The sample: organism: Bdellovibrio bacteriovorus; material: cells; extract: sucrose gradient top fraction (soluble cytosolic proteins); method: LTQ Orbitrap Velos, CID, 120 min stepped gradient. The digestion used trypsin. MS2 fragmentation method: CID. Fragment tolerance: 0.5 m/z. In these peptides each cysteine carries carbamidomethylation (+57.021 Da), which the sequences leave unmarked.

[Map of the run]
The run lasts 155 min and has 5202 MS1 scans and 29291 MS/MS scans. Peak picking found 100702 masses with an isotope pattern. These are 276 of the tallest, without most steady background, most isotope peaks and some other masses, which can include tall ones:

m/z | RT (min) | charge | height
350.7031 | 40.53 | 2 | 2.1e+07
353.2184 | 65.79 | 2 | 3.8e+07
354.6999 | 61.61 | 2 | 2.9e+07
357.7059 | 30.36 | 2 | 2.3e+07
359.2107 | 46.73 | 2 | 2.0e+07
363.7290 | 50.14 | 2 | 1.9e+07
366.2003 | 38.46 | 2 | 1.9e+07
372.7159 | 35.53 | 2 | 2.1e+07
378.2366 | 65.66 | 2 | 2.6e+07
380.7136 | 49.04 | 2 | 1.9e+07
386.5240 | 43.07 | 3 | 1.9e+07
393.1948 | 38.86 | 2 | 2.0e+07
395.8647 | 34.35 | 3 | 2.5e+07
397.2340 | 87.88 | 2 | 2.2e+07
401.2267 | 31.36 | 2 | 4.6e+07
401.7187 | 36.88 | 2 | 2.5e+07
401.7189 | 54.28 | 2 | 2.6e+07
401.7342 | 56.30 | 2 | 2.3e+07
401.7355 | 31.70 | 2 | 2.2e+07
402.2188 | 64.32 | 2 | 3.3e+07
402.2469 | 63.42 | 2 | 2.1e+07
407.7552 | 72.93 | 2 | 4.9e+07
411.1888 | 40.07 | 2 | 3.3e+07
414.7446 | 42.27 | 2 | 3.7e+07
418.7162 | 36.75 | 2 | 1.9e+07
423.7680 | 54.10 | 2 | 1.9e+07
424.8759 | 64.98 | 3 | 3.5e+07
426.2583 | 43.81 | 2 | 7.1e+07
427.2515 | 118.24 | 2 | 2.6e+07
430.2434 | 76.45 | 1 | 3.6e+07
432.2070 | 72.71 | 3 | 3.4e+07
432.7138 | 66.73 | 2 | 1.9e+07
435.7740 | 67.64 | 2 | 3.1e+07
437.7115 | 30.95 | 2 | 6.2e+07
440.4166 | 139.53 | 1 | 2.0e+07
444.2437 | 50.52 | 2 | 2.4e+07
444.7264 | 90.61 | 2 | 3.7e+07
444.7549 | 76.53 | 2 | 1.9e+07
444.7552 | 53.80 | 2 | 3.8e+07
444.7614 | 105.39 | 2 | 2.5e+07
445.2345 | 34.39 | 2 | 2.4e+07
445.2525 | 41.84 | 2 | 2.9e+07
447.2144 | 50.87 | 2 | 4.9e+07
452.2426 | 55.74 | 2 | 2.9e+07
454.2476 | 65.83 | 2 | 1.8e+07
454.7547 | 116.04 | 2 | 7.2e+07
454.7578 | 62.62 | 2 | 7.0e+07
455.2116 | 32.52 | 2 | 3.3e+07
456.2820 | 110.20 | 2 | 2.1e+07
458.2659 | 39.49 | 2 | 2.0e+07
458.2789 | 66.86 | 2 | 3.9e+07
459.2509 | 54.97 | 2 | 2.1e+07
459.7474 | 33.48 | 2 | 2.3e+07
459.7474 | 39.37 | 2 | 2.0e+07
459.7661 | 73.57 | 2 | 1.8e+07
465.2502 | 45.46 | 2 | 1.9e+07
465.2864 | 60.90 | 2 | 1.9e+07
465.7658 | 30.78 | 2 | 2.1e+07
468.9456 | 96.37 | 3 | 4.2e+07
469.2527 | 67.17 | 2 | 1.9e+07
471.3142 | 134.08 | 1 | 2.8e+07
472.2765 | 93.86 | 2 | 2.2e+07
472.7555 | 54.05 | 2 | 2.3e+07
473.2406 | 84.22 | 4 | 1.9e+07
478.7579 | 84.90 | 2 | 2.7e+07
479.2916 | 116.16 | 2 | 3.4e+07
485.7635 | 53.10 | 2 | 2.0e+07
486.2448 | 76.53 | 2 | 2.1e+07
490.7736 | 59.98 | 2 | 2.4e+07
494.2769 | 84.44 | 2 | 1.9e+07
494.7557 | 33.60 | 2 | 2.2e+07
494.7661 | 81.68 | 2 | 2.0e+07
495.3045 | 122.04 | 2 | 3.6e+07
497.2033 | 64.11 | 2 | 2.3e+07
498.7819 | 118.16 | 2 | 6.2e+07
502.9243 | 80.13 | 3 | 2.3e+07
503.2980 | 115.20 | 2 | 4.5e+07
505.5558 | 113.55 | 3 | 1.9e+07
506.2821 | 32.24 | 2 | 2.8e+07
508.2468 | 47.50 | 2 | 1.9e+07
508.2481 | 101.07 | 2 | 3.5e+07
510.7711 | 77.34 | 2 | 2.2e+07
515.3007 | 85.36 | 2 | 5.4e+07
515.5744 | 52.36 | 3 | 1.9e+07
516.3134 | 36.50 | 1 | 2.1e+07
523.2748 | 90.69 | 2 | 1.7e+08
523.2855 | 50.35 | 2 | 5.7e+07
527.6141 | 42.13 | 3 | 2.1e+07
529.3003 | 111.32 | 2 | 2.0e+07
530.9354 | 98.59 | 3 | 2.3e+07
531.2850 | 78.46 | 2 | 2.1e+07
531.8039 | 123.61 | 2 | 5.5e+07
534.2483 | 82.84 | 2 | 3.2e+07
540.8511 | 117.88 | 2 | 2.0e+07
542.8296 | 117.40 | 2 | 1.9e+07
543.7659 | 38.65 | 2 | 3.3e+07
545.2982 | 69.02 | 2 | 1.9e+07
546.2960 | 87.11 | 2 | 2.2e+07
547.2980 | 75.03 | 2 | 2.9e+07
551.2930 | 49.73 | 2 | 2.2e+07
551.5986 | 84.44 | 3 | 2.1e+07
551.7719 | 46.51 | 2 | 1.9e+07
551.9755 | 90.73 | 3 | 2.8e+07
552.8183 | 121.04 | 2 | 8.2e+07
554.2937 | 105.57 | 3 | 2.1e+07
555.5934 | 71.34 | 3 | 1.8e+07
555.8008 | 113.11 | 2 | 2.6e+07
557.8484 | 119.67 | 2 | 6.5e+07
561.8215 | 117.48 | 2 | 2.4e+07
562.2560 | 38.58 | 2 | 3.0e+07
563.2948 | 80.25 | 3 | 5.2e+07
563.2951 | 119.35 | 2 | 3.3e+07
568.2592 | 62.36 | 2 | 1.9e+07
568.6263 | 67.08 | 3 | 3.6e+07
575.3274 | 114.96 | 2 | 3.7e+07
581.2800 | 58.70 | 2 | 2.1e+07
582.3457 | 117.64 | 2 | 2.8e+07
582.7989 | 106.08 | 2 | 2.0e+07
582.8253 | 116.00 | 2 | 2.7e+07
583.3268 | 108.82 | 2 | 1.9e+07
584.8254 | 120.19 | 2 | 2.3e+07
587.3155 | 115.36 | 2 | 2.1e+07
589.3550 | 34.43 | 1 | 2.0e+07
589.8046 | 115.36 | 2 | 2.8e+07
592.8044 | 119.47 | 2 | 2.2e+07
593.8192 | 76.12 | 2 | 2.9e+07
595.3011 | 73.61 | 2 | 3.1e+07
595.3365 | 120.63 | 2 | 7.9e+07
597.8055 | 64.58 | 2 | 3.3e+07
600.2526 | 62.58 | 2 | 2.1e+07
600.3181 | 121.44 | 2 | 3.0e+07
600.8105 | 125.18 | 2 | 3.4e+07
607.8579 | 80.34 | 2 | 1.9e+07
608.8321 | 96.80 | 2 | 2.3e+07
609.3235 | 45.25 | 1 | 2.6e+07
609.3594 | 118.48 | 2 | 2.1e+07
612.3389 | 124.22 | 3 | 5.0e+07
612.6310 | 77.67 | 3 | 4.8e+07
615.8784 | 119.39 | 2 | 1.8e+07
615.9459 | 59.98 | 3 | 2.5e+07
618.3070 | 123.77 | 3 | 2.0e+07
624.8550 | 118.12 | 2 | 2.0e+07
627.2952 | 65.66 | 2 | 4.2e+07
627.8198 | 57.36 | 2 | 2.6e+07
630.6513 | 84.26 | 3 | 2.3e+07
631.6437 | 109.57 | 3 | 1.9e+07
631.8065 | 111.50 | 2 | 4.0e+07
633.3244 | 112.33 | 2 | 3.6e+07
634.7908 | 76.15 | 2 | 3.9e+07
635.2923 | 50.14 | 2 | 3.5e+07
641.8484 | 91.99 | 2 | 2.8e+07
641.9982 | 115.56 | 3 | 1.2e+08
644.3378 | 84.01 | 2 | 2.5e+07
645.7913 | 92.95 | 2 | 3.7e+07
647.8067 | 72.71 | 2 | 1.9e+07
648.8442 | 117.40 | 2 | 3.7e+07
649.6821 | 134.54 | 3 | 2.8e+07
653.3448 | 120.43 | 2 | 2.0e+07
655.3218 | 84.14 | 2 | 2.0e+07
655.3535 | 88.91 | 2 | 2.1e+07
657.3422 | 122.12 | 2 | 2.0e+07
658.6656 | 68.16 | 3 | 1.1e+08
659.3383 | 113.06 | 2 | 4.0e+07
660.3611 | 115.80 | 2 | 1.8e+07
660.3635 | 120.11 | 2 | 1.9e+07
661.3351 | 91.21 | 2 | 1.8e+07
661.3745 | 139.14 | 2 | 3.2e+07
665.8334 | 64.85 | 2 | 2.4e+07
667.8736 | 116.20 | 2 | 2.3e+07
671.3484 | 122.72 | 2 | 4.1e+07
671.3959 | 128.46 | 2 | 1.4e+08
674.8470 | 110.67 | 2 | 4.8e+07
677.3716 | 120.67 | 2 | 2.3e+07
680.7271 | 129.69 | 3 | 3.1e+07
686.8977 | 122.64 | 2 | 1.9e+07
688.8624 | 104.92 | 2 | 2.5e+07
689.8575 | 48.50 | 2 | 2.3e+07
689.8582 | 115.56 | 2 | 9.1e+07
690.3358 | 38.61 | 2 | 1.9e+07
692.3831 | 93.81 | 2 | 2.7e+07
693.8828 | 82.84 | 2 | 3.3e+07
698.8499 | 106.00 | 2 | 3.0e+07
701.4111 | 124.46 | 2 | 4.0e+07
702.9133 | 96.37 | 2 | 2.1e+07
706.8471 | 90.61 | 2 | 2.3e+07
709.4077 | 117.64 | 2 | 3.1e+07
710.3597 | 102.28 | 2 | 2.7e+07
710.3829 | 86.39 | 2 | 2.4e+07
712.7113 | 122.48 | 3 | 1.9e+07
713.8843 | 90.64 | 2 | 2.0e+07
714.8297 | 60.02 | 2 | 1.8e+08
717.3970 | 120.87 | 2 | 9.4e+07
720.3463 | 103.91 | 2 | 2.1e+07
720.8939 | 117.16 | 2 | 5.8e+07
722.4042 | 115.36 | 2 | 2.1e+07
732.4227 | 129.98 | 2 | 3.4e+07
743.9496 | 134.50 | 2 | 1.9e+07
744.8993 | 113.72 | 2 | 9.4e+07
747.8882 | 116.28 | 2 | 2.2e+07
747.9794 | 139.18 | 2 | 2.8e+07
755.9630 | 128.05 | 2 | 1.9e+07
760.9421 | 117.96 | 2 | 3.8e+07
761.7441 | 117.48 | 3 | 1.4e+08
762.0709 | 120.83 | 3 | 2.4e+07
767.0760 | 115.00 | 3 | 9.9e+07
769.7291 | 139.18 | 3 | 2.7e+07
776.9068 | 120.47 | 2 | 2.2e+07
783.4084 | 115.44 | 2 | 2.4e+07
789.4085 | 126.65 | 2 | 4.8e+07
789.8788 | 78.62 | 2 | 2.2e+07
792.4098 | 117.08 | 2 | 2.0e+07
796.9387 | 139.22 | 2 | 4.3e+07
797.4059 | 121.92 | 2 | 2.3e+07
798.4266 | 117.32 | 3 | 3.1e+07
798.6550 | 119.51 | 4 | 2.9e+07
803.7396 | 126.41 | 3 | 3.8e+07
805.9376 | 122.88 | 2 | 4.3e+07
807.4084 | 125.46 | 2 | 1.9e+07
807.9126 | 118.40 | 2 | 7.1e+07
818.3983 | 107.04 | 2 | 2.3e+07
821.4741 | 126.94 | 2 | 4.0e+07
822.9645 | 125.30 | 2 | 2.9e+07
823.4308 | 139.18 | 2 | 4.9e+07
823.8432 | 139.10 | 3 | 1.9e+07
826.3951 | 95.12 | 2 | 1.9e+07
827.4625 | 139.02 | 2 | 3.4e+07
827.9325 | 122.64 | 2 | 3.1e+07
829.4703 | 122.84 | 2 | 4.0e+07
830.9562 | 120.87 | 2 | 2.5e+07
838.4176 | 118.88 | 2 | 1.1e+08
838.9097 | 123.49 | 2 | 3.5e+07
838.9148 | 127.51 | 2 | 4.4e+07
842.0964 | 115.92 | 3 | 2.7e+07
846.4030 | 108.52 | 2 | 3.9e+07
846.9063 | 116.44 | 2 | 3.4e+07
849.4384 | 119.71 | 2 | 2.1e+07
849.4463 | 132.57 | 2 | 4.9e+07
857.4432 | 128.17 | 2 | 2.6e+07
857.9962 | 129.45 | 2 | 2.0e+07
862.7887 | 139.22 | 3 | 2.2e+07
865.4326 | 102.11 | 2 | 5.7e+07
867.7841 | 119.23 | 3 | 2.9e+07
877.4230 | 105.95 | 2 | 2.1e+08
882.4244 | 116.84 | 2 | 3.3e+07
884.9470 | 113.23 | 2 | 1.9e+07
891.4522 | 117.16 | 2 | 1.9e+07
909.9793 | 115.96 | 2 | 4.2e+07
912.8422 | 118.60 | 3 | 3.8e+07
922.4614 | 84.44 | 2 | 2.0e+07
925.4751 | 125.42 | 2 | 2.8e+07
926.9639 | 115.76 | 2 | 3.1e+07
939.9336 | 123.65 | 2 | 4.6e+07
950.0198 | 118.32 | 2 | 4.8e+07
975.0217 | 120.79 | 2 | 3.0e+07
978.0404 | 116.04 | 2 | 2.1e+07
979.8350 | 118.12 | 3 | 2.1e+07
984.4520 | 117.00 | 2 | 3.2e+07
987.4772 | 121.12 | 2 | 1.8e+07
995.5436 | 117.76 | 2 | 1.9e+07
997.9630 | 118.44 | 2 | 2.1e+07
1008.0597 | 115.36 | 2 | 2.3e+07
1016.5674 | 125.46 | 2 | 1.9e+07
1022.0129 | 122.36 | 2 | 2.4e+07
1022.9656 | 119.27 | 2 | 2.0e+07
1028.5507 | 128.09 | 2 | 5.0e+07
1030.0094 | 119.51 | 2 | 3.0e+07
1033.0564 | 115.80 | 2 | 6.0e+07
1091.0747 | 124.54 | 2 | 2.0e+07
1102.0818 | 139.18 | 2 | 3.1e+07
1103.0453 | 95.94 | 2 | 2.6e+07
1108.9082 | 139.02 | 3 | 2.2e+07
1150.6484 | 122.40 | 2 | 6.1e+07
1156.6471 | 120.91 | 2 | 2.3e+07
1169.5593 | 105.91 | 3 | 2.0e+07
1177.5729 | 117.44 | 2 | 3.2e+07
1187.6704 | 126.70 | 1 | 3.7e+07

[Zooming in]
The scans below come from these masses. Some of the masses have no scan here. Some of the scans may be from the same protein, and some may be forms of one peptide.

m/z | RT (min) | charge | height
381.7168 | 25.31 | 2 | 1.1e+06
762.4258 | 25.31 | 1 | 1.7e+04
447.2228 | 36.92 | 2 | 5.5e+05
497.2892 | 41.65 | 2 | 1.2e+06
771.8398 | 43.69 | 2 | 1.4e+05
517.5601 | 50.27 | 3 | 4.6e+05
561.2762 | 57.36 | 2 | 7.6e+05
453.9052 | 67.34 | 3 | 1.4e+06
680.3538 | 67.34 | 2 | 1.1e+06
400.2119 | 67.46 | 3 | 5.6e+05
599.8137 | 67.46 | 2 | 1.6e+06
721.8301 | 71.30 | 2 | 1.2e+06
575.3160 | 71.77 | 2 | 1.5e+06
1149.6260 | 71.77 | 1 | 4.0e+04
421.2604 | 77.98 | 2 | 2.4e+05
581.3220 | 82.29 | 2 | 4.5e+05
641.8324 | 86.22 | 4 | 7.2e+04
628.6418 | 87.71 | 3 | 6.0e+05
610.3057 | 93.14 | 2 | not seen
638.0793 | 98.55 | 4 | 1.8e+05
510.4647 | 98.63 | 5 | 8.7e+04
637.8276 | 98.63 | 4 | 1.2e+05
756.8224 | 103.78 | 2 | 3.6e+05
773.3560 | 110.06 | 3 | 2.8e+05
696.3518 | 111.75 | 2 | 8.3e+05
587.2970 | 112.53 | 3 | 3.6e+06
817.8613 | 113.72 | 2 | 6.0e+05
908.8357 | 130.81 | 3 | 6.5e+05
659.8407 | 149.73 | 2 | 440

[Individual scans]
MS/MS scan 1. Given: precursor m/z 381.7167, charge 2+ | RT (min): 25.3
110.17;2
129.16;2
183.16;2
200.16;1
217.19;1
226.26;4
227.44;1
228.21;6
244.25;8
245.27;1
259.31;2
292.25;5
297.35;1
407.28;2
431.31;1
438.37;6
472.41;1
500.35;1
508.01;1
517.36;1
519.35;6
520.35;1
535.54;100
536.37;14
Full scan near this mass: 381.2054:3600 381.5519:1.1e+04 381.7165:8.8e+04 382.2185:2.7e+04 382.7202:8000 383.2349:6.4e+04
Match: GGLPGHPK
Confidence: 90%
Other possibilities: none
Protein: Putative K(+)-stimulated pyrophosphate-energized sodium pump (ppa, Q6MMC1)
Marked peaks:
- y2-H2O+, 226.26
- b3+, 228.21
- y2+, 244.25
- y4+, 438.37
- b6+, 519.35
- b6+ isotope, 520.35
- y5+, 535.54
- y5+ isotope, 536.37

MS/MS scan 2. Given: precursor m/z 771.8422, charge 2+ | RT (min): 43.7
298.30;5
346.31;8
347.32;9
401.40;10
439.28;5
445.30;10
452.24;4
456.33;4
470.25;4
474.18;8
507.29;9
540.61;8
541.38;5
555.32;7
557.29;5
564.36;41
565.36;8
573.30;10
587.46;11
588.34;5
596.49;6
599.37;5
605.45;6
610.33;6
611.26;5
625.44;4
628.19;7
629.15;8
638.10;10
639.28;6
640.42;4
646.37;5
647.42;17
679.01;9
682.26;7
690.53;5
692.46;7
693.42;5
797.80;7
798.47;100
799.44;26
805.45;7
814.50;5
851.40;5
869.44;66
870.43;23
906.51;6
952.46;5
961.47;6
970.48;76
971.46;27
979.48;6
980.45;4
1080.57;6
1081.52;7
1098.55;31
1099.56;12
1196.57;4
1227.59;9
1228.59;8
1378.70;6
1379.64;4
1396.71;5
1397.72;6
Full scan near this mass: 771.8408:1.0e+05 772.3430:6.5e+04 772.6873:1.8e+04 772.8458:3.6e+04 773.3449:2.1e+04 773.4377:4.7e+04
Match: VSEEQTASM(ox)GCSIK
Confidence: 99%
Other possibilities: none
Protein: Thioredoxin domain-containing protein (Bd2764, Q6MJL1)
Marked peaks:
- b3-H2O+, 298.30
- y3+, 347.32
- b4+, 445.30
- y4+, 507.29
- b5-H2O+, 555.32
- y5+, 564.36
- y5+ isotope, 565.36
- b5+, 573.30
- a6+, 646.37
- y12++, 679.01
- y7+, 798.47
- y7+ isotope, 799.44
- b8-H2O+, 814.50
- y8-H2O+, 851.40
- y8+, 869.44
- y8+ isotope, 870.43
- y9-H2O+, 952.46
- b9-H2O+, 961.47
- y9+, 970.48
- y9+ isotope, 971.46
- b9+, 979.48
- b9+ isotope, 980.45
- y10-H2O+, 1080.57
- y10-NH3+, 1081.52
- y10+, 1098.55
- y10+ isotope, 1099.56
- b11+, 1196.57
- y11+, 1227.59
- y11+ isotope, 1228.59
- b13-H2O+, 1378.70
- b13+, 1396.71

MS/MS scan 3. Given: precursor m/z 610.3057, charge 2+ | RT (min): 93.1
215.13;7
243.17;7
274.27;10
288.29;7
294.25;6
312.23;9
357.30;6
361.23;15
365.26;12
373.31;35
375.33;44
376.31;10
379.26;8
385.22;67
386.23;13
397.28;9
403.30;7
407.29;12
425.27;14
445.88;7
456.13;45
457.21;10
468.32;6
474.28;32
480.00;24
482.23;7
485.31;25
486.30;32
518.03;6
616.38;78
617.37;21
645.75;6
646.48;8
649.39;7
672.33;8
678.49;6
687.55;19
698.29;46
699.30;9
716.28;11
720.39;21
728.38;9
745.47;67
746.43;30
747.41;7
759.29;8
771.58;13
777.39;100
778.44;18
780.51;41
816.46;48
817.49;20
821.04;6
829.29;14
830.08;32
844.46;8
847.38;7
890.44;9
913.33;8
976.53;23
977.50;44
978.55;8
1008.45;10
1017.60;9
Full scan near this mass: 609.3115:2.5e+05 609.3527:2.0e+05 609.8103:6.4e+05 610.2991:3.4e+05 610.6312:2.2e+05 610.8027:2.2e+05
Match: ELCAEIQSLR picked at isotope +1
Confidence: 90%
Other possibilities: EISIGDMTPTR 5%
Protein: beta-N-acetylhexosaminidase (bglX2, Q6MRE1)
Marked peaks, taking the likeliest candidate:
- a2+, 215.13
- b2+, 243.17
- y2+, 288.29
- y3-H2O+, 357.30
- y6++, 373.31
- y3+, 375.33
- y3+ isotope, 376.31
- b3-H2O+, 385.22
- b3-H2O+ isotope, 386.23
- b3+, 403.30
- b4-H2O+, 456.13
- b4-H2O+ isotope, 457.21
- b4+, 474.28
- y4-H2O+, 485.31
- y4-NH3+, 486.30
- y5+, 616.38
- y5+ isotope, 617.37
- b6+, 716.28
- y6-NH3+, 728.38
- y6+, 745.47
- y6+ isotope, 746.43
- y7+, 816.46
- y7+ isotope, 817.49
- b7+, 844.46
- y8+, 976.53

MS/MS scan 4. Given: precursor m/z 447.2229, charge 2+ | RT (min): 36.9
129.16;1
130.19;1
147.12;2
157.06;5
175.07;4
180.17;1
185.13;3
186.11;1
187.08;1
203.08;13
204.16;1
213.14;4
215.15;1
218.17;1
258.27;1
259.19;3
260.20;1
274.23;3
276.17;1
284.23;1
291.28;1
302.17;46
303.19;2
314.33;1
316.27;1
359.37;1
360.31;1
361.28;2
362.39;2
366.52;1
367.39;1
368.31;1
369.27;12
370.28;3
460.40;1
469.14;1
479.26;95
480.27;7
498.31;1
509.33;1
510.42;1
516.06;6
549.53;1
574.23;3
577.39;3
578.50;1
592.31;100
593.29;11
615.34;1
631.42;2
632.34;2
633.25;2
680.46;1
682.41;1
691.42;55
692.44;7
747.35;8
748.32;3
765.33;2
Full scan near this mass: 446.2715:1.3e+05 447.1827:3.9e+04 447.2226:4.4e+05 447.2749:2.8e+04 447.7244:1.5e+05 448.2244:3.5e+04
Match: SDVITCAK
Confidence: 99%
Other possibilities: none
Protein: beta-N-acetylhexosaminidase (bglX2, Q6MRE1)
Marked peaks:
- y1+, 147.12
- a2+, 175.07
- b2-H2O+, 185.13
- b2+, 203.08
- a3+, 274.23
- b3+, 302.17
- y4+, 479.26
- y4+ isotope, 480.27
- y5-H2O+, 574.23
- y5+, 592.31
- y5+ isotope, 593.29
- y6+, 691.42
- y6+ isotope, 692.44
- b7+, 747.35
- b7+ isotope, 748.32

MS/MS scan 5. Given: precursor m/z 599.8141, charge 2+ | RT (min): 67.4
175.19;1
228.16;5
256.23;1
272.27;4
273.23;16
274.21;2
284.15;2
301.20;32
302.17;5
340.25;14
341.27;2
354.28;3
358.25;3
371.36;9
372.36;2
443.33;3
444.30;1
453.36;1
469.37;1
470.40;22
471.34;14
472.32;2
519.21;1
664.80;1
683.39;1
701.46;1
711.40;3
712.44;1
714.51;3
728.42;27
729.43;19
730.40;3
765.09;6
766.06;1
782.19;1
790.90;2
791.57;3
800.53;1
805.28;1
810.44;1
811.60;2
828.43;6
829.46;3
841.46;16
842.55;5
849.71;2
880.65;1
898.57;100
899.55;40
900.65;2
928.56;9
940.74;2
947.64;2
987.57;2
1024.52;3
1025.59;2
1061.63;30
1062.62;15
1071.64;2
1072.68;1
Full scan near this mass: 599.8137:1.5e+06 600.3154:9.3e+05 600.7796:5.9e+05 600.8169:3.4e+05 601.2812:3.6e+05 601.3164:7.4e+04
Match: HYGIEEVPVR
Confidence: 99%
Other possibilities: none
Protein: beta-N-acetylhexosaminidase (bglX2, Q6MRE1)
Marked peaks:
- y1+, 175.19
- a2+, 273.23
- b2+, 301.20
- b3-H2O+, 340.25
- y3-NH3+, 354.28
- b3+, 358.25
- y3+, 371.36
- y3+ isotope, 372.36
- a4+, 443.33
- y4+, 470.40
- b4+, 471.34
- b4+ isotope, 472.32
- y6+, 728.42
- b6+, 729.43
- b6+ isotope, 730.40
- b7+, 828.43
- b7+ isotope, 829.46
- y7+, 841.46
- y7+ isotope, 842.55
- y8+, 898.57
- y8+ isotope, 899.55
- b9+, 1024.52
- b9+ isotope, 1025.59
- y9+, 1061.63
- y9+ isotope, 1062.62

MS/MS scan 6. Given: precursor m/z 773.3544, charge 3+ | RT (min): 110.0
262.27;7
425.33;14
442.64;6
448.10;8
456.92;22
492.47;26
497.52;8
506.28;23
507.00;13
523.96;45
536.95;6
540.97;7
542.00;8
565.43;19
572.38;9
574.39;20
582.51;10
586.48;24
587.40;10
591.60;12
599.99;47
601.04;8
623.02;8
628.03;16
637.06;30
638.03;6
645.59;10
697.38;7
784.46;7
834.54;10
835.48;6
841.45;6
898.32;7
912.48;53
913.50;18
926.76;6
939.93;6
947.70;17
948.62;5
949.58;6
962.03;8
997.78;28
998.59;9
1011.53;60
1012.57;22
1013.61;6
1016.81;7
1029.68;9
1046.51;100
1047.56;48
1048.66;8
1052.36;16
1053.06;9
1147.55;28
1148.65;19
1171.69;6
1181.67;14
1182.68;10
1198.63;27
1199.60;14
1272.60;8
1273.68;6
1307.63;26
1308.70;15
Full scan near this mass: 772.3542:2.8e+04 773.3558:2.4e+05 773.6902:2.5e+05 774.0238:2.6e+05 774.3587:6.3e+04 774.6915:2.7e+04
Match: SQAAAHAFGAVCTPDYFVYDK
Confidence: 99%
Other possibilities: none
Protein: Thioredoxin domain-containing protein (Bd2764, Q6MJL1)
Marked peaks:
- y2+, 262.27
- y3+, 425.33
- b10++, 456.92
- b11-H2O++, 497.52
- b11++ or y4-H2O+, 506.28
- y8++, 523.96
- y9++, 574.39
- b12++, 586.48
- b13-H2O++, 628.03
- b13++, 637.06
- b8+, 784.46
- y6+, 834.54
- y6+ isotope, 835.48
- b10+, 912.48
- b10+ isotope, 913.50
- b18++, 947.70
- y7+, 949.58
- b11+, 1011.53
- b11+ isotope, 1012.57
- y8+, 1046.51
- y8+ isotope, 1047.56
- y19++, 1052.36
- y9+, 1147.55
- y9+ isotope, 1148.65
- b12+, 1171.69
- b13+, 1272.60
- b13+ isotope, 1273.68
- y10+, 1307.63
- y10+ isotope, 1308.70

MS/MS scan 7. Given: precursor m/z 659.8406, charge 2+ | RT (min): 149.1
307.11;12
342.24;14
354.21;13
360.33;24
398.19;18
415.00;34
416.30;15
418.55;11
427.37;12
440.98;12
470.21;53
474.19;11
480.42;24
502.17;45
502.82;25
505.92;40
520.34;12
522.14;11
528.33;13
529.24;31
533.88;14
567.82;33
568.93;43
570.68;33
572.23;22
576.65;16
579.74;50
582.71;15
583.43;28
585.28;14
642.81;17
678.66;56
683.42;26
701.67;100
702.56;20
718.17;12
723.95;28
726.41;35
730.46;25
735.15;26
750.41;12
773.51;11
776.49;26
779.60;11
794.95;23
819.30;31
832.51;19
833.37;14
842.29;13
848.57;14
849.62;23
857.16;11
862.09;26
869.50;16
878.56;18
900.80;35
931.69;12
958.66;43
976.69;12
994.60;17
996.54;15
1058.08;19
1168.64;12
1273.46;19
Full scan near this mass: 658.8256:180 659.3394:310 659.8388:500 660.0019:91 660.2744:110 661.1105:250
Match: unidentified

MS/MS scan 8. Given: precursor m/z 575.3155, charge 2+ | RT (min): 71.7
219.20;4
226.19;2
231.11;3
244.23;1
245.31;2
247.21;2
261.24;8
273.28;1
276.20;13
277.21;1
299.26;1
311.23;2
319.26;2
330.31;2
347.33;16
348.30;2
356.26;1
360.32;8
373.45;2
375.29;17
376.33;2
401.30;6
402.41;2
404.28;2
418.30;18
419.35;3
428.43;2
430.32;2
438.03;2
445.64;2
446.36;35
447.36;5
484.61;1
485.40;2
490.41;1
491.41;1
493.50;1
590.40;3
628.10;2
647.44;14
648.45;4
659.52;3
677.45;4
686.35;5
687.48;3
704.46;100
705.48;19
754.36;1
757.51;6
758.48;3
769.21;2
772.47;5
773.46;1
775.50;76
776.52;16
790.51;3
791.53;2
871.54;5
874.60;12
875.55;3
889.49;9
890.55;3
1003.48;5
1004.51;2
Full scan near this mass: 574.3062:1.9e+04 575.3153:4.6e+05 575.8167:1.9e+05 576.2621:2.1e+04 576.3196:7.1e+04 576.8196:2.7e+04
Match: GAFVAGSSIVNK
Confidence: 99%
Other possibilities: none
Protein: Acyl-UDP-N-acetylglucosamineO-acyltransferase (lpxA, Q6MMX7)
Marked peaks:
- y2+, 261.24
- b3+, 276.20
- a4+, 347.33
- y3+, 360.32
- b4+, 375.29
- b4+ isotope, 376.33
- a5+, 418.30
- b5-H2O+, 428.43
- b5+, 446.36
- b5+ isotope, 447.36
- b6-H2O+, 485.40
- b7+, 590.40
- y6+, 647.44
- y6+ isotope, 648.45
- b8-H2O+, 659.52
- b8+, 677.45
- y7+, 704.46
- y7+ isotope, 705.48
- y8-H2O+, 757.51
- b9-H2O+, 772.47
- b9-H2O+ isotope, 773.46
- y8+, 775.50
- y8+ isotope, 776.52
- b9+, 790.51
- b9+ isotope, 791.53
- b10-H2O+, 871.54
- y9+, 874.60
- y9+ isotope, 875.55
- b10+, 889.49
- b10+ isotope, 890.55

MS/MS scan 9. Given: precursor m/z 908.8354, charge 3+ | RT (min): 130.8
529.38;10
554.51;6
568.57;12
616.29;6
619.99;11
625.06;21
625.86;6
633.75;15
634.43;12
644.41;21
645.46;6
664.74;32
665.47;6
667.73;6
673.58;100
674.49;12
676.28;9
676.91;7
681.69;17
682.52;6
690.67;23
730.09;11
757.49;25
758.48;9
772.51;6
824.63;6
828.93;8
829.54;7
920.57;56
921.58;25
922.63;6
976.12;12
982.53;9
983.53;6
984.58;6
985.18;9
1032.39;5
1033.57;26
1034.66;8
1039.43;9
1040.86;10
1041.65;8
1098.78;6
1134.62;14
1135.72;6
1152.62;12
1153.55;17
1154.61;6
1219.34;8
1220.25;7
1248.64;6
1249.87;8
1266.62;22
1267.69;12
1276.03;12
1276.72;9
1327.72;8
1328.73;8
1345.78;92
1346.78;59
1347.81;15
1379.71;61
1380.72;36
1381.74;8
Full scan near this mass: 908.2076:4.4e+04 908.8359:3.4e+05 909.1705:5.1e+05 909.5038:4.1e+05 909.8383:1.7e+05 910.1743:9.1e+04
Match: VKNTYTLTTILPLNQHQNLIQGSK
Confidence: 70%
Other possibilities: none
Protein: Uncharacterized protein (AZI86_03925, A0A150WPJ3), if the peptide is right
Marked peaks:
- b10++ or y15+++, 568.57
- b11++, 625.06
- b12-H2O++ or b12-NH3++, 664.74
- b12++ or y18+++, 673.58
- y12++, 690.67
- b13++ or y13-H2O++, 730.09
- b18++, 1040.86
- y10-H2O+, 1134.62
- y10+, 1152.62
- b20++, 1153.55
- y11+, 1266.62
- y11+ isotope, 1267.69
- b12-H2O+, 1327.72
- b12-H2O+ isotope, 1328.73
- b12+, 1345.78
- b12+ isotope, 1346.78
- y12+, 1379.71
- y12+ isotope, 1380.72

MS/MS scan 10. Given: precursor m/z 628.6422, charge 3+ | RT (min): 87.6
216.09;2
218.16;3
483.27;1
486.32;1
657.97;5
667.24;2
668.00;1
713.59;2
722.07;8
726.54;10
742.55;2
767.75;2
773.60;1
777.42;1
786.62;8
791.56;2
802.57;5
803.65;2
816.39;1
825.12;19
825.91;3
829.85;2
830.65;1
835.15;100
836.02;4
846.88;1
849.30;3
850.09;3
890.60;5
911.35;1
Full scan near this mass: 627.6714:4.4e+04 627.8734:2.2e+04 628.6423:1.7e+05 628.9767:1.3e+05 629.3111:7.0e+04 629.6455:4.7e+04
Match: not identified

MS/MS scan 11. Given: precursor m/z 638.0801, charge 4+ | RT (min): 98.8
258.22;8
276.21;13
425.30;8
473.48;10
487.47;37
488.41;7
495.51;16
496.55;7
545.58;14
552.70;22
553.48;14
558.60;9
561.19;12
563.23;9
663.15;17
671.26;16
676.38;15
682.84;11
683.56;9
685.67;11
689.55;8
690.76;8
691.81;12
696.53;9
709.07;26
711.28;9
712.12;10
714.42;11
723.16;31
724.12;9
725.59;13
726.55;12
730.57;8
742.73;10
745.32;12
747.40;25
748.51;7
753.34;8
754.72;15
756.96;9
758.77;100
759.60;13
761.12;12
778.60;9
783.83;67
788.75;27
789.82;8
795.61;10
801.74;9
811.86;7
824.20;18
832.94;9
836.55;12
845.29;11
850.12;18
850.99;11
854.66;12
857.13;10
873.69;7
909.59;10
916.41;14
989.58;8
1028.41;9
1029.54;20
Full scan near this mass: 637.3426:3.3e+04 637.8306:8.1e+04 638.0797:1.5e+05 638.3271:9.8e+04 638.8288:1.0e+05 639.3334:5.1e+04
Match: SISHIIGQHMFIGVSGHALTADEK picked at isotope +1
Confidence: 99%
Other possibilities: none
Protein: beta-N-acetylhexosaminidase (bglX2, Q6MRE1)
Marked peaks:
- y2+, 276.21
- b4+, 425.30
- b9++, 487.47
- y5+, 563.23
- y6+, 676.38
- b12++, 682.84
- y14++, 723.16
- y7-NH3+, 730.57
- y7+, 747.40
- y7+ isotope, 748.51
- b22+++, 758.77
- b14++, 761.12
- y22+++, 783.83
- y15++, 788.75
- b16++, 832.94
- b8+, 836.55
- y16++, 857.13
- y10+, 1028.41

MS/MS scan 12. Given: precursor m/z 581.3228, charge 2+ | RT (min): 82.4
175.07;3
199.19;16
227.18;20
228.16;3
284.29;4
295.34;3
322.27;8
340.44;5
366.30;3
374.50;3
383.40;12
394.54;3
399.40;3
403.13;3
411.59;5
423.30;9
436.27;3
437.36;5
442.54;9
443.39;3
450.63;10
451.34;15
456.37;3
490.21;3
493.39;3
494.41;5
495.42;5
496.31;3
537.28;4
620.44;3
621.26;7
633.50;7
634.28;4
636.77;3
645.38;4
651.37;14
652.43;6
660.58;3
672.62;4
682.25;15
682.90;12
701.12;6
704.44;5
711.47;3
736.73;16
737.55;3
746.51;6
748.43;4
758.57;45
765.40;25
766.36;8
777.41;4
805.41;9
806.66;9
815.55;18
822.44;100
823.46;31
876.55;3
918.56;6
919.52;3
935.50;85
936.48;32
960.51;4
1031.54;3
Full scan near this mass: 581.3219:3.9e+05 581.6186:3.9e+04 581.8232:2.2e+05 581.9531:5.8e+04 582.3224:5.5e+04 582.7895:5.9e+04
Match: LIIGNNNTFR
Confidence: 99%
Other possibilities: none
Protein: Acyl-UDP-N-acetylglucosamineO-acyltransferase (lpxA, Q6MMX7)
Marked peaks:
- y1+, 175.07
- a2+, 199.19
- b2+, 227.18
- b3+, 340.44
- y6++, 383.40
- y3+, 423.30
- b5-H2O+, 493.39
- b5-NH3+, 494.41
- y4+, 537.28
- y5+, 651.37
- y5+ isotope, 652.43
- a7+, 711.47
- y6-NH3+, 748.43
- y6+, 765.40
- y6+ isotope, 766.36
- y7-NH3+, 805.41
- y7+, 822.44
- y7+ isotope, 823.46
- y8-NH3+, 918.56
- y8-NH3+ isotope, 919.52
- y8+, 935.50
- y8+ isotope, 936.48
- y9-NH3+, 1031.54

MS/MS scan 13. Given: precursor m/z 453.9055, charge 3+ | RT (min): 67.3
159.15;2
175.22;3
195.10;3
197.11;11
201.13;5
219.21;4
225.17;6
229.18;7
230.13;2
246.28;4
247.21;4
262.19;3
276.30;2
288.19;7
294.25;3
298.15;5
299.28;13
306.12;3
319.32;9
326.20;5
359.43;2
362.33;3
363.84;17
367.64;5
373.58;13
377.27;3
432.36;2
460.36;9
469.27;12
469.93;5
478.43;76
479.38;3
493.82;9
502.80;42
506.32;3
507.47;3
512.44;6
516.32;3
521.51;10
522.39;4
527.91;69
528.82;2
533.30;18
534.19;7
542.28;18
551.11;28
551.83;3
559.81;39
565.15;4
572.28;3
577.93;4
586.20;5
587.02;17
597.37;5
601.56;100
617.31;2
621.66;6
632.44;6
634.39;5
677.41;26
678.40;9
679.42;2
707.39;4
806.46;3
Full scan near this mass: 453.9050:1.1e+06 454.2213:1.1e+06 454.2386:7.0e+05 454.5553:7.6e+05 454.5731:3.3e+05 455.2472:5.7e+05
Match: GTFVEGHVTLGSR
Confidence: 99%
Other possibilities: none
Protein: Acyl-UDP-N-acetylglucosamineO-acyltransferase (lpxA, Q6MMX7)
Marked peaks:
- b2+, 159.15
- y1+, 175.22
- y2+, 262.19
- b3+, 306.12
- y3+ or y9+++, 319.32
- y4+, 432.36
- y9-H2O++, 469.27
- y9++, 478.43
- b10++, 521.51
- y10++, 527.91
- y5+, 533.30
- y11++, 601.56
- y6+, 632.44

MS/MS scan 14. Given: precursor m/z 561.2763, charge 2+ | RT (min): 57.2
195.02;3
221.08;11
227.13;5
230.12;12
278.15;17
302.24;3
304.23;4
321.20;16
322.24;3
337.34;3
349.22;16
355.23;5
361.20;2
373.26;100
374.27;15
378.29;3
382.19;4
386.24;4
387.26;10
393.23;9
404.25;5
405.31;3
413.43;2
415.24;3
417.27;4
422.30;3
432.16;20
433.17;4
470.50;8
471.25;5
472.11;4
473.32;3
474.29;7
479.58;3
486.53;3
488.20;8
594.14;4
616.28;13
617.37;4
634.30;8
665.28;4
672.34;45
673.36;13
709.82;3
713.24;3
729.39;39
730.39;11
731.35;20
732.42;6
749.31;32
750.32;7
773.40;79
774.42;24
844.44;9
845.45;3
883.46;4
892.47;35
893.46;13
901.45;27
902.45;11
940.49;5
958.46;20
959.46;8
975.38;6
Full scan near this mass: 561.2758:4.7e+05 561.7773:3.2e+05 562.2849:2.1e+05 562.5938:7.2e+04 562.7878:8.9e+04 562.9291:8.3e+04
Match: YGGATLADPEK
Confidence: 99%
Other possibilities: none
Protein: Aspartokinase (lysC, Q6MQE3)
Marked peaks:
- b2+, 221.08
- b3+, 278.15
- a4+, 321.20
- b4+, 349.22
- y3-H2O+, 355.23
- y3+, 373.26
- y3+ isotope, 374.27
- y7++, 387.26
- b5-H2O+, 432.16
- b5-H2O+ isotope, 433.17
- y4+, 488.20
- b7-H2O+, 616.28
- b7-H2O+ isotope, 617.37
- b7+, 634.30
- y6+, 672.34
- y6+ isotope, 673.36
- b8-H2O+, 731.35
- b8-H2O+ isotope, 732.42
- b8+, 749.31
- b8+ isotope, 750.32
- y7+, 773.40
- y7+ isotope, 774.42
- y8+, 844.44
- y8+ isotope, 845.45
- y9-H2O+, 883.46
- y9+, 901.45
- y9+ isotope, 902.45
- y10-H2O+, 940.49
- y10+, 958.46
- y10+ isotope, 959.46
- b10+, 975.38

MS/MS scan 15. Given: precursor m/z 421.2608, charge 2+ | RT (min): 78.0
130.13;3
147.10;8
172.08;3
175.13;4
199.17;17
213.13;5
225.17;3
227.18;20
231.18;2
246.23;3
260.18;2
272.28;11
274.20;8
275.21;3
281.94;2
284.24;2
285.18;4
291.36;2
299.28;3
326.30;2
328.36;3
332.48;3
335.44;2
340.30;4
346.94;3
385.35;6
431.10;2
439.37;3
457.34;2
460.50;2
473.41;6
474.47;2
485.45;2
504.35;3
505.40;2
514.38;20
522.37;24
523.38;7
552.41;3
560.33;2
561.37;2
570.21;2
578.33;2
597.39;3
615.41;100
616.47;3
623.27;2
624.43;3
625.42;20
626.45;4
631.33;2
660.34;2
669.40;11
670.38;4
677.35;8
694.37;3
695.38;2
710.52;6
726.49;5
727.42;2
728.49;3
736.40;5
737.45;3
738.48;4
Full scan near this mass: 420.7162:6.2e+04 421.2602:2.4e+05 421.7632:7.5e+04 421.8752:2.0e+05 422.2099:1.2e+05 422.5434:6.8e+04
Match: LLTELPR
Confidence: 99%
Other possibilities: none
Protein: Acyltransferase family protein (Bd2895, Q6MJ88)
Marked peaks:
- y1+, 175.13
- a2+, 199.17
- b2+, 227.18
- y2+, 272.28
- b3+, 328.36
- y3+, 385.35
- b4-H2O+, 439.37
- b4+, 457.34
- y4+, 514.38
- b5-H2O+, 552.41
- y5-H2O+, 597.39
- y5+, 615.41
- y5+ isotope, 616.47
- y6-H2O+, 710.52
- y6+, 728.49

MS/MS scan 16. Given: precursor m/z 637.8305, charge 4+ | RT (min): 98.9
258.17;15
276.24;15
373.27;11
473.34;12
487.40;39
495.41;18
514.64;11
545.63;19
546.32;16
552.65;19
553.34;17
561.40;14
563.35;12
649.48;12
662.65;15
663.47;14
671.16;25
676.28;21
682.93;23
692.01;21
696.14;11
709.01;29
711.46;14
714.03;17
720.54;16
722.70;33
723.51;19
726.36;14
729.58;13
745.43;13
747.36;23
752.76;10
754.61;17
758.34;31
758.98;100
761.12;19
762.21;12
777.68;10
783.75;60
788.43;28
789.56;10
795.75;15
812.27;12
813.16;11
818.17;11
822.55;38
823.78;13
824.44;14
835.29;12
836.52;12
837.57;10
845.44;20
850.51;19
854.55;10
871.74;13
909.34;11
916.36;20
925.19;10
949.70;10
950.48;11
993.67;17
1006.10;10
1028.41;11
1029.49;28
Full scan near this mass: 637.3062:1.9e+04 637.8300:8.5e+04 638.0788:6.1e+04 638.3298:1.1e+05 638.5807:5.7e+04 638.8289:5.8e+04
Match: SISHIIGQHMFIGVSGHALTADEK
Confidence: 99%
Other possibilities: none
Protein: beta-N-acetylhexosaminidase (bglX2, Q6MRE1)
Marked peaks:
- y2-H2O+, 258.17
- y2+, 276.24
- b9++, 487.40
- y5+, 563.35
- y13++, 649.48
- y6+, 676.28
- b12++, 682.93
- b13++, 711.46
- y14++, 722.70
- y7+, 747.36
- b22+++, 758.34
- b14++, 761.12
- y22+++, 783.75
- y15++, 788.43
- y18++, 949.70
- b19++, 993.67
- y19++, 1006.10
- y10+, 1028.41

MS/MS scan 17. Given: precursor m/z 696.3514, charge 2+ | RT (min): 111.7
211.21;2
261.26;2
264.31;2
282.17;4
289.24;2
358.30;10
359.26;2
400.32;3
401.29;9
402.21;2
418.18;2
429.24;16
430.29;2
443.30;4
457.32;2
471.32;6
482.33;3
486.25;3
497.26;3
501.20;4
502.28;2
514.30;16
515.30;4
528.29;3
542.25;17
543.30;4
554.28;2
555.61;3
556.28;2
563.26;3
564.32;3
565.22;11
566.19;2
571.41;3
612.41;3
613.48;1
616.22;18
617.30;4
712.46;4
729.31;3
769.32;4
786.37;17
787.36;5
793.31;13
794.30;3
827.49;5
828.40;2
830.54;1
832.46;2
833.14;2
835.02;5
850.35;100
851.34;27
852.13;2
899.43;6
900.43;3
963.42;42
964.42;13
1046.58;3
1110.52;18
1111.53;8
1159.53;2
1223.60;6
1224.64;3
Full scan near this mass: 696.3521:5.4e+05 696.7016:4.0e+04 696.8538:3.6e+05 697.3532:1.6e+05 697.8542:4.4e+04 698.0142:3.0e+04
Match: APLFIGIDM(ox)EGGR
Confidence: 99%
Other possibilities: none
Protein: beta-N-acetylhexosaminidase (bglX2, Q6MRE1)
Marked peaks:
- b3+, 282.17
- y3+, 289.24
- a4+, 401.29
- y4+, 418.18
- b4+, 429.24
- b4+ isotope, 430.29
- y9++, 482.33
- a5+, 514.30
- b5+, 542.25
- b5+ isotope, 543.30
- y5+, 565.22
- y5+ isotope, 566.19
- a6+, 571.41
- y11++, 612.41
- b7+, 712.46
- y7+, 793.31
- y7+ isotope, 794.30
- b8+, 827.49
- b8+ isotope, 828.40
- y8+, 850.35
- y8+ isotope, 851.34
- y9+, 963.42
- y9+ isotope, 964.42
- y10+, 1110.52
- y10+ isotope, 1111.53
- y11+, 1223.60
- y11+ isotope, 1224.64

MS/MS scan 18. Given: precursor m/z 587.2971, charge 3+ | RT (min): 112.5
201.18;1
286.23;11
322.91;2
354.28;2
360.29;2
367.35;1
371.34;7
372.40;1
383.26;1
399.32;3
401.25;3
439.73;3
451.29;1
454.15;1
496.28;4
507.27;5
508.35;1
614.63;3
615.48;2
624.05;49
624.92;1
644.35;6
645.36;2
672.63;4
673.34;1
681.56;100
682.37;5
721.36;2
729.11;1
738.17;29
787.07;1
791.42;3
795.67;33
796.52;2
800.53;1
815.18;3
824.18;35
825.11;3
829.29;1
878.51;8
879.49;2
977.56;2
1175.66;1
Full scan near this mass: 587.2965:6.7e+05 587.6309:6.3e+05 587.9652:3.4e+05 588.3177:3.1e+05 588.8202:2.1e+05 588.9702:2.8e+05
Match: LGDLDAPTVSFHFANR
Confidence: 99%
Other possibilities: none
Protein: beta-N-acetylhexosaminidase (bglX2, Q6MRE1)
Marked peaks:
- b3+, 286.23
- y3+, 360.29
- a4+, 371.34
- b4+, 399.32
- y7++, 439.73
- b5-H2O+, 496.28
- y4+, 507.27
- y4+ isotope, 508.35
- y11++, 624.05
- y5+, 644.35
- y5+ isotope, 645.36
- y12++, 681.56
- y13++, 738.17
- y6+, 791.42
- y14++, 795.67
- y15-H2O++, 815.18
- y15++, 824.18
- y7+, 878.51
- y7+ isotope, 879.49
- y8+, 977.56
- y10+, 1175.66

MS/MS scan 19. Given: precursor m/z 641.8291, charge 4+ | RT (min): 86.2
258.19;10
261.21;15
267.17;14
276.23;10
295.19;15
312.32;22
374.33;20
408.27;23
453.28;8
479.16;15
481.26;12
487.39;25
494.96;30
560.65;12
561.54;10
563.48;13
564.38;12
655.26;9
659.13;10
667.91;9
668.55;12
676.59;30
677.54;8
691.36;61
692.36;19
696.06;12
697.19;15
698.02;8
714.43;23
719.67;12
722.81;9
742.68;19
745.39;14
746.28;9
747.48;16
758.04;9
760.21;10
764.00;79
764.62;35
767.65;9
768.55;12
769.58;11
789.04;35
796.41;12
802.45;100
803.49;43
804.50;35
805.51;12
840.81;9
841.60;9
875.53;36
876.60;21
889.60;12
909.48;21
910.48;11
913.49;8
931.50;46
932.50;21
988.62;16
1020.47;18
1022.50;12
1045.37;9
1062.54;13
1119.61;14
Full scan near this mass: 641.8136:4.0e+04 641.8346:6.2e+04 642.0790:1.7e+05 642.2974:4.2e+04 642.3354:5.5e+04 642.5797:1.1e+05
Compared with scan 16, the neutral mass is about 15.99 Da heavier. Shared peaks include that scan's b9++, y2+, y7+ and y14++. Moved by the same mass, divided by the ion's charge: scan 16's b12++ to 691.36, b22+++ to 764.00, y15++ to 796.41, y22+++ to 789.04.
Match: SISHIIGQHM(ox)FIGVSGHALTADEK
Confidence: 99%
Other possibilities: none
Protein: beta-N-acetylhexosaminidase (bglX2, Q6MRE1)
Marked peaks:
- y2-H2O+, 258.19
- y2+, 276.23
- b9++, 487.39
- y19+++ or y6+, 676.59
- b12++, 691.36
- y14++, 722.81
- y7+, 747.48
- b22+++, 764.00
- y22+++, 789.04
- y15++, 796.41
- b17++, 909.48

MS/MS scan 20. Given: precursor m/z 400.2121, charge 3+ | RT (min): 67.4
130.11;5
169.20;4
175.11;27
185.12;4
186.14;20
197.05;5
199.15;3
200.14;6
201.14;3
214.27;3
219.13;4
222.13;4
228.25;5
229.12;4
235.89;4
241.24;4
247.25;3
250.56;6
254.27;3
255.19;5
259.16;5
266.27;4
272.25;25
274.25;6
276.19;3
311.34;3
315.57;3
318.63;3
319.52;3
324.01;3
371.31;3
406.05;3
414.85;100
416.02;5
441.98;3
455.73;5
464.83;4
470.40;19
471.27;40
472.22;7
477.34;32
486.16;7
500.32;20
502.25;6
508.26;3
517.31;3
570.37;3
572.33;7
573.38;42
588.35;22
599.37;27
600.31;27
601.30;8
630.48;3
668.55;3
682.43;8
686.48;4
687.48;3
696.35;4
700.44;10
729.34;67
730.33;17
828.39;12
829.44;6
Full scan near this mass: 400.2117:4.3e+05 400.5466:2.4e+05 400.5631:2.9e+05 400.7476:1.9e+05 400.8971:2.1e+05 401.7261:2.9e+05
Same neutral mass as scan 5, at another charge and at about the same time. Recurring here: that scan's b4+, b6+, b7+, y1+, y3+ and y4+.
Match: HYGIEEVPVR
Confidence: 99%
Other possibilities: none
Protein: beta-N-acetylhexosaminidase (bglX2, Q6MRE1)
Marked peaks:
- y1+, 175.11
- y3++, 186.14
- y2+, 274.25
- y3+, 371.31
- b7++, 414.85
- y4+, 470.40
- b4+, 471.27
- b4+ isotope, 472.22
- y5+, 599.37
- b6+, 729.34
- b6+ isotope, 730.33
- b7+, 828.39
- b7+ isotope, 829.44

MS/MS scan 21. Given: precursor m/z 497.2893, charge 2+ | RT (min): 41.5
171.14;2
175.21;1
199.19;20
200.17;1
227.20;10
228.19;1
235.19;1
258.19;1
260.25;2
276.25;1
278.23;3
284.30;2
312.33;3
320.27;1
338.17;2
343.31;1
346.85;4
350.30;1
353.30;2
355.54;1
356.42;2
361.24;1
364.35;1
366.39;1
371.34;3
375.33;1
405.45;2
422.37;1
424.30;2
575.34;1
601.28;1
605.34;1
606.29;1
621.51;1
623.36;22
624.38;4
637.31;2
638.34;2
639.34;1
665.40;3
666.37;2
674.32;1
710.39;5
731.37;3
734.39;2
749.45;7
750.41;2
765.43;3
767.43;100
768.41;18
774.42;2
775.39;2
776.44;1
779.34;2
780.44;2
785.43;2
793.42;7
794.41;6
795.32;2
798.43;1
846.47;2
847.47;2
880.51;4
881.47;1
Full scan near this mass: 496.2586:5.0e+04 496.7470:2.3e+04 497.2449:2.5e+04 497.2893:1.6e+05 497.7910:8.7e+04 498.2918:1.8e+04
Match: IIGSPEHLK
Confidence: 99%
Other possibilities: none
Protein: beta-N-acetylhexosaminidase (bglX2, Q6MRE1)
Marked peaks:
- a2+, 199.19
- b2+, 227.20
- y2+, 260.25
- y5++, 312.33
- b4+, 371.34
- y5+, 623.36
- y5+ isotope, 624.38
- y6+, 710.39
- b7+, 734.39
- y7-H2O+, 749.45
- y7+, 767.43
- y7+ isotope, 768.41
- b8+, 847.47
- y8+, 880.51
- y8+ isotope, 881.47

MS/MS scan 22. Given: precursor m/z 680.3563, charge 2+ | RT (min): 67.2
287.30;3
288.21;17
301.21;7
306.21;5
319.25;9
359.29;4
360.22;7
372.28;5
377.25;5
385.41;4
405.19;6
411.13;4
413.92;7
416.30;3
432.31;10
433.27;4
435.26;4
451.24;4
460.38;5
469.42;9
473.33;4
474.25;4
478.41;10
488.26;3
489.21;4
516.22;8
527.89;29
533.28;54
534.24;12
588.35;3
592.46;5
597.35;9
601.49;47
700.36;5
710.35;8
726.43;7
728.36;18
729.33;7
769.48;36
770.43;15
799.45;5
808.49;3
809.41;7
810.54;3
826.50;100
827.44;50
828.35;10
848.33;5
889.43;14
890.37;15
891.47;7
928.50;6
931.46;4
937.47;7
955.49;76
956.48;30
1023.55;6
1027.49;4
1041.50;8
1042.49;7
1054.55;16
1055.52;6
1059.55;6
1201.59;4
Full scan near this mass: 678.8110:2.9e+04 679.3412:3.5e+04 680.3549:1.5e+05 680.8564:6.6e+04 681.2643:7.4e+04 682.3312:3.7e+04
The same neutral mass as scan 13, at another charge and at about the same time. Shared peaks include that scan's b3+, y4+, y5+, y9++, y10++ and y11++.
Match: GTFVEGHVTLGSR
Confidence: 99%
Other possibilities: none
Protein: Acyl-UDP-N-acetylglucosamineO-acyltransferase (lpxA, Q6MMX7)
Marked peaks:
- b3-H2O+, 288.21
- y3-H2O+, 301.21
- b3+, 306.21
- y3+, 319.25
- a4+, 377.25
- y7++, 385.41
- b4+, 405.19
- y4+, 432.31
- y4+ isotope, 433.27
- y9-H2O++, 469.42
- y9++, 478.41
- b5-H2O+, 516.22
- y10++, 527.89
- y5+, 533.28
- b5+, 534.24
- y11++, 601.49
- a7+, 700.36
- b7-H2O+, 710.35
- b7+, 728.36
- b7+ isotope, 729.33
- y7+, 769.48
- y7+ isotope, 770.43
- a8+, 799.45
- y8-H2O+, 808.49
- y8+, 826.50
- b9+, 928.50
- y9-H2O+, 937.47
- y9+, 955.49
- y9+ isotope, 956.48
- b10-H2O+, 1023.55
- b10+, 1041.50
- y10+, 1054.55
- y10+ isotope, 1055.52
- y11+, 1201.59

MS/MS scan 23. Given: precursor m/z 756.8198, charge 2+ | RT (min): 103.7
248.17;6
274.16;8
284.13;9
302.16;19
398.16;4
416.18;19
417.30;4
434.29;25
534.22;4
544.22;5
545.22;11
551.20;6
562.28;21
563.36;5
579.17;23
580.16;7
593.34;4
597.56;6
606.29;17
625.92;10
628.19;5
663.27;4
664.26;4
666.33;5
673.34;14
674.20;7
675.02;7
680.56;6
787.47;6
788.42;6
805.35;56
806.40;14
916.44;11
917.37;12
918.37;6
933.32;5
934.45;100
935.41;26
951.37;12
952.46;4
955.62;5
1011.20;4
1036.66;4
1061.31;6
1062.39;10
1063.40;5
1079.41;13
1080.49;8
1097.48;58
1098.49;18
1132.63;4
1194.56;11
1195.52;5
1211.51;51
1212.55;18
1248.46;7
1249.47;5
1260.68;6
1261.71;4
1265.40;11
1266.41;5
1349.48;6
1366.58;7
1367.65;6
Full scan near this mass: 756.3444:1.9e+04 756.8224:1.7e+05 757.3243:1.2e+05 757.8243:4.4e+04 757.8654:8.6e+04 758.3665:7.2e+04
Match: DWNYENEQWTK
Confidence: 99%
Other possibilities: none
Protein: Acyltransferase family protein (Bd2895, Q6MJ88)
Marked peaks:
- y2+, 248.17
- a2+, 274.16
- b2-H2O+, 284.13
- b2+, 302.16
- b3-H2O+, 398.16
- b3+, 416.18
- y3+, 434.29
- y4-H2O+, 544.22
- y4-NH3+, 545.22
- a4+, 551.20
- y4+, 562.28
- y4+ isotope, 563.36
- b4+, 579.17
- b4+ isotope, 580.16
- y9++, 606.29
- y5-H2O+, 673.34
- y5-H2O+ isotope, 674.20
- y6-H2O+, 787.47
- y6-NH3+, 788.42
- y6+, 805.35
- y6+ isotope, 806.40
- y7-H2O+, 916.44
- y7-NH3+, 917.37
- y7-NH3+ isotope, 918.37
- b7-H2O+, 933.32
- y7+, 934.45
- y7+ isotope, 935.41
- b7+, 951.37
- b7+ isotope, 952.46
- b8-H2O+, 1061.31
- b8-NH3+, 1062.39
- b8-NH3+ isotope, 1063.40
- b8+, 1079.41
- y8+, 1097.48
- y8+ isotope, 1098.49
- y9-NH3+, 1194.56
- y9-NH3+ isotope, 1195.52
- y9+, 1211.51
- y9+ isotope, 1212.55
- b9-NH3+, 1248.46
- b9-NH3+ isotope, 1249.47
- b9+, 1265.40
- b9+ isotope, 1266.41
- b10-NH3+, 1349.48
- b10+, 1366.58
- b10+ isotope, 1367.65

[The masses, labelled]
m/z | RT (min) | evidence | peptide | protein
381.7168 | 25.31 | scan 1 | GGLPGHPK | ppa
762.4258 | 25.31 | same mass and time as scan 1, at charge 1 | GGLPGHPK | ppa
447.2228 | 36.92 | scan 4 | SDVITCAK | bglX2
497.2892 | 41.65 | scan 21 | IIGSPEHLK | bglX2
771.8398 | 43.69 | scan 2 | VSEEQTASM(ox)GCSIK | Thioredoxin domain-containing protein (Q6MJL1)
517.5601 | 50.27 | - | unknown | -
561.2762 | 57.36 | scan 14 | YGGATLADPEK | lysC
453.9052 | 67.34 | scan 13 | GTFVEGHVTLGSR | lpxA
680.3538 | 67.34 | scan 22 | GTFVEGHVTLGSR | lpxA
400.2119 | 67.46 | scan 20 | HYGIEEVPVR | bglX2
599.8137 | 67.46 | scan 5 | HYGIEEVPVR | bglX2
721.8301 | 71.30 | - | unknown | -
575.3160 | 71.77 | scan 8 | GAFVAGSSIVNK | lpxA
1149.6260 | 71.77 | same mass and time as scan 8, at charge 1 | GAFVAGSSIVNK | lpxA
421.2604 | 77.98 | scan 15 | LLTELPR | Acyltransferase family protein (Q6MJ88)
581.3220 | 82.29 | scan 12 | LIIGNNNTFR | lpxA
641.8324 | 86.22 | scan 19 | SISHIIGQHM(ox)FIGVSGHALTADEK | bglX2
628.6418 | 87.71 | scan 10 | unknown | -
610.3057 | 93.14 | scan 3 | ELCAEIQSLR picked at isotope +1 | bglX2
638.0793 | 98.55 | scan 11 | SISHIIGQHMFIGVSGHALTADEK picked at isotope +1 | bglX2
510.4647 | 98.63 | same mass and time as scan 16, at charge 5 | SISHIIGQHMFIGVSGHALTADEK | bglX2
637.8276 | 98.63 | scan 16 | SISHIIGQHMFIGVSGHALTADEK | bglX2
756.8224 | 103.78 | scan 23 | DWNYENEQWTK | Acyltransferase family protein (Q6MJ88)
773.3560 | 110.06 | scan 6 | SQAAAHAFGAVCTPDYFVYDK | Thioredoxin domain-containing protein (Q6MJL1)
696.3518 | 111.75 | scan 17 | APLFIGIDM(ox)EGGR | bglX2
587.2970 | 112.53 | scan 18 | LGDLDAPTVSFHFANR | bglX2
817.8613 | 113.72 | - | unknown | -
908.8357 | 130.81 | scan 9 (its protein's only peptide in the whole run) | VKNTYTLTTILPLNQHQNLIQGSK (uncertain) | Uncharacterized protein (A0A150WPJ3), if the peptide is right (rests on one peptide)
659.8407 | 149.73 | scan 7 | unknown | -

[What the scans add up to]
- Scans 2 and 6: 2 peptides of Thioredoxin domain-containing protein (Bd2764, Q6MJL1). These scans cover residues 110-130 and 168-181 of its 183 residues.
- Scans 3, 4, 5, 11, 16, 17, 18, 19, 20 and 21: 7 peptides of beta-N-acetylhexosaminidase (bglX2, Q6MRE1). These scans cover residues 2-25, 51-60, 67-79, 96-111, 166-173, 268-277 and 345-353 of its 370 residues.
- Scans 8, 12, 13 and 22: 3 peptides of Acyl-UDP-N-acetylglucosamineO-acyltransferase (lpxA, Q6MMX7). These scans cover residues 39-51, 85-94 and 169-180 of its 274 residues.
- Scans 15 and 23: 2 peptides of Acyltransferase family protein (Bd2895, Q6MJ88). These scans cover residues 3-13 and 142-148 of its 256 residues.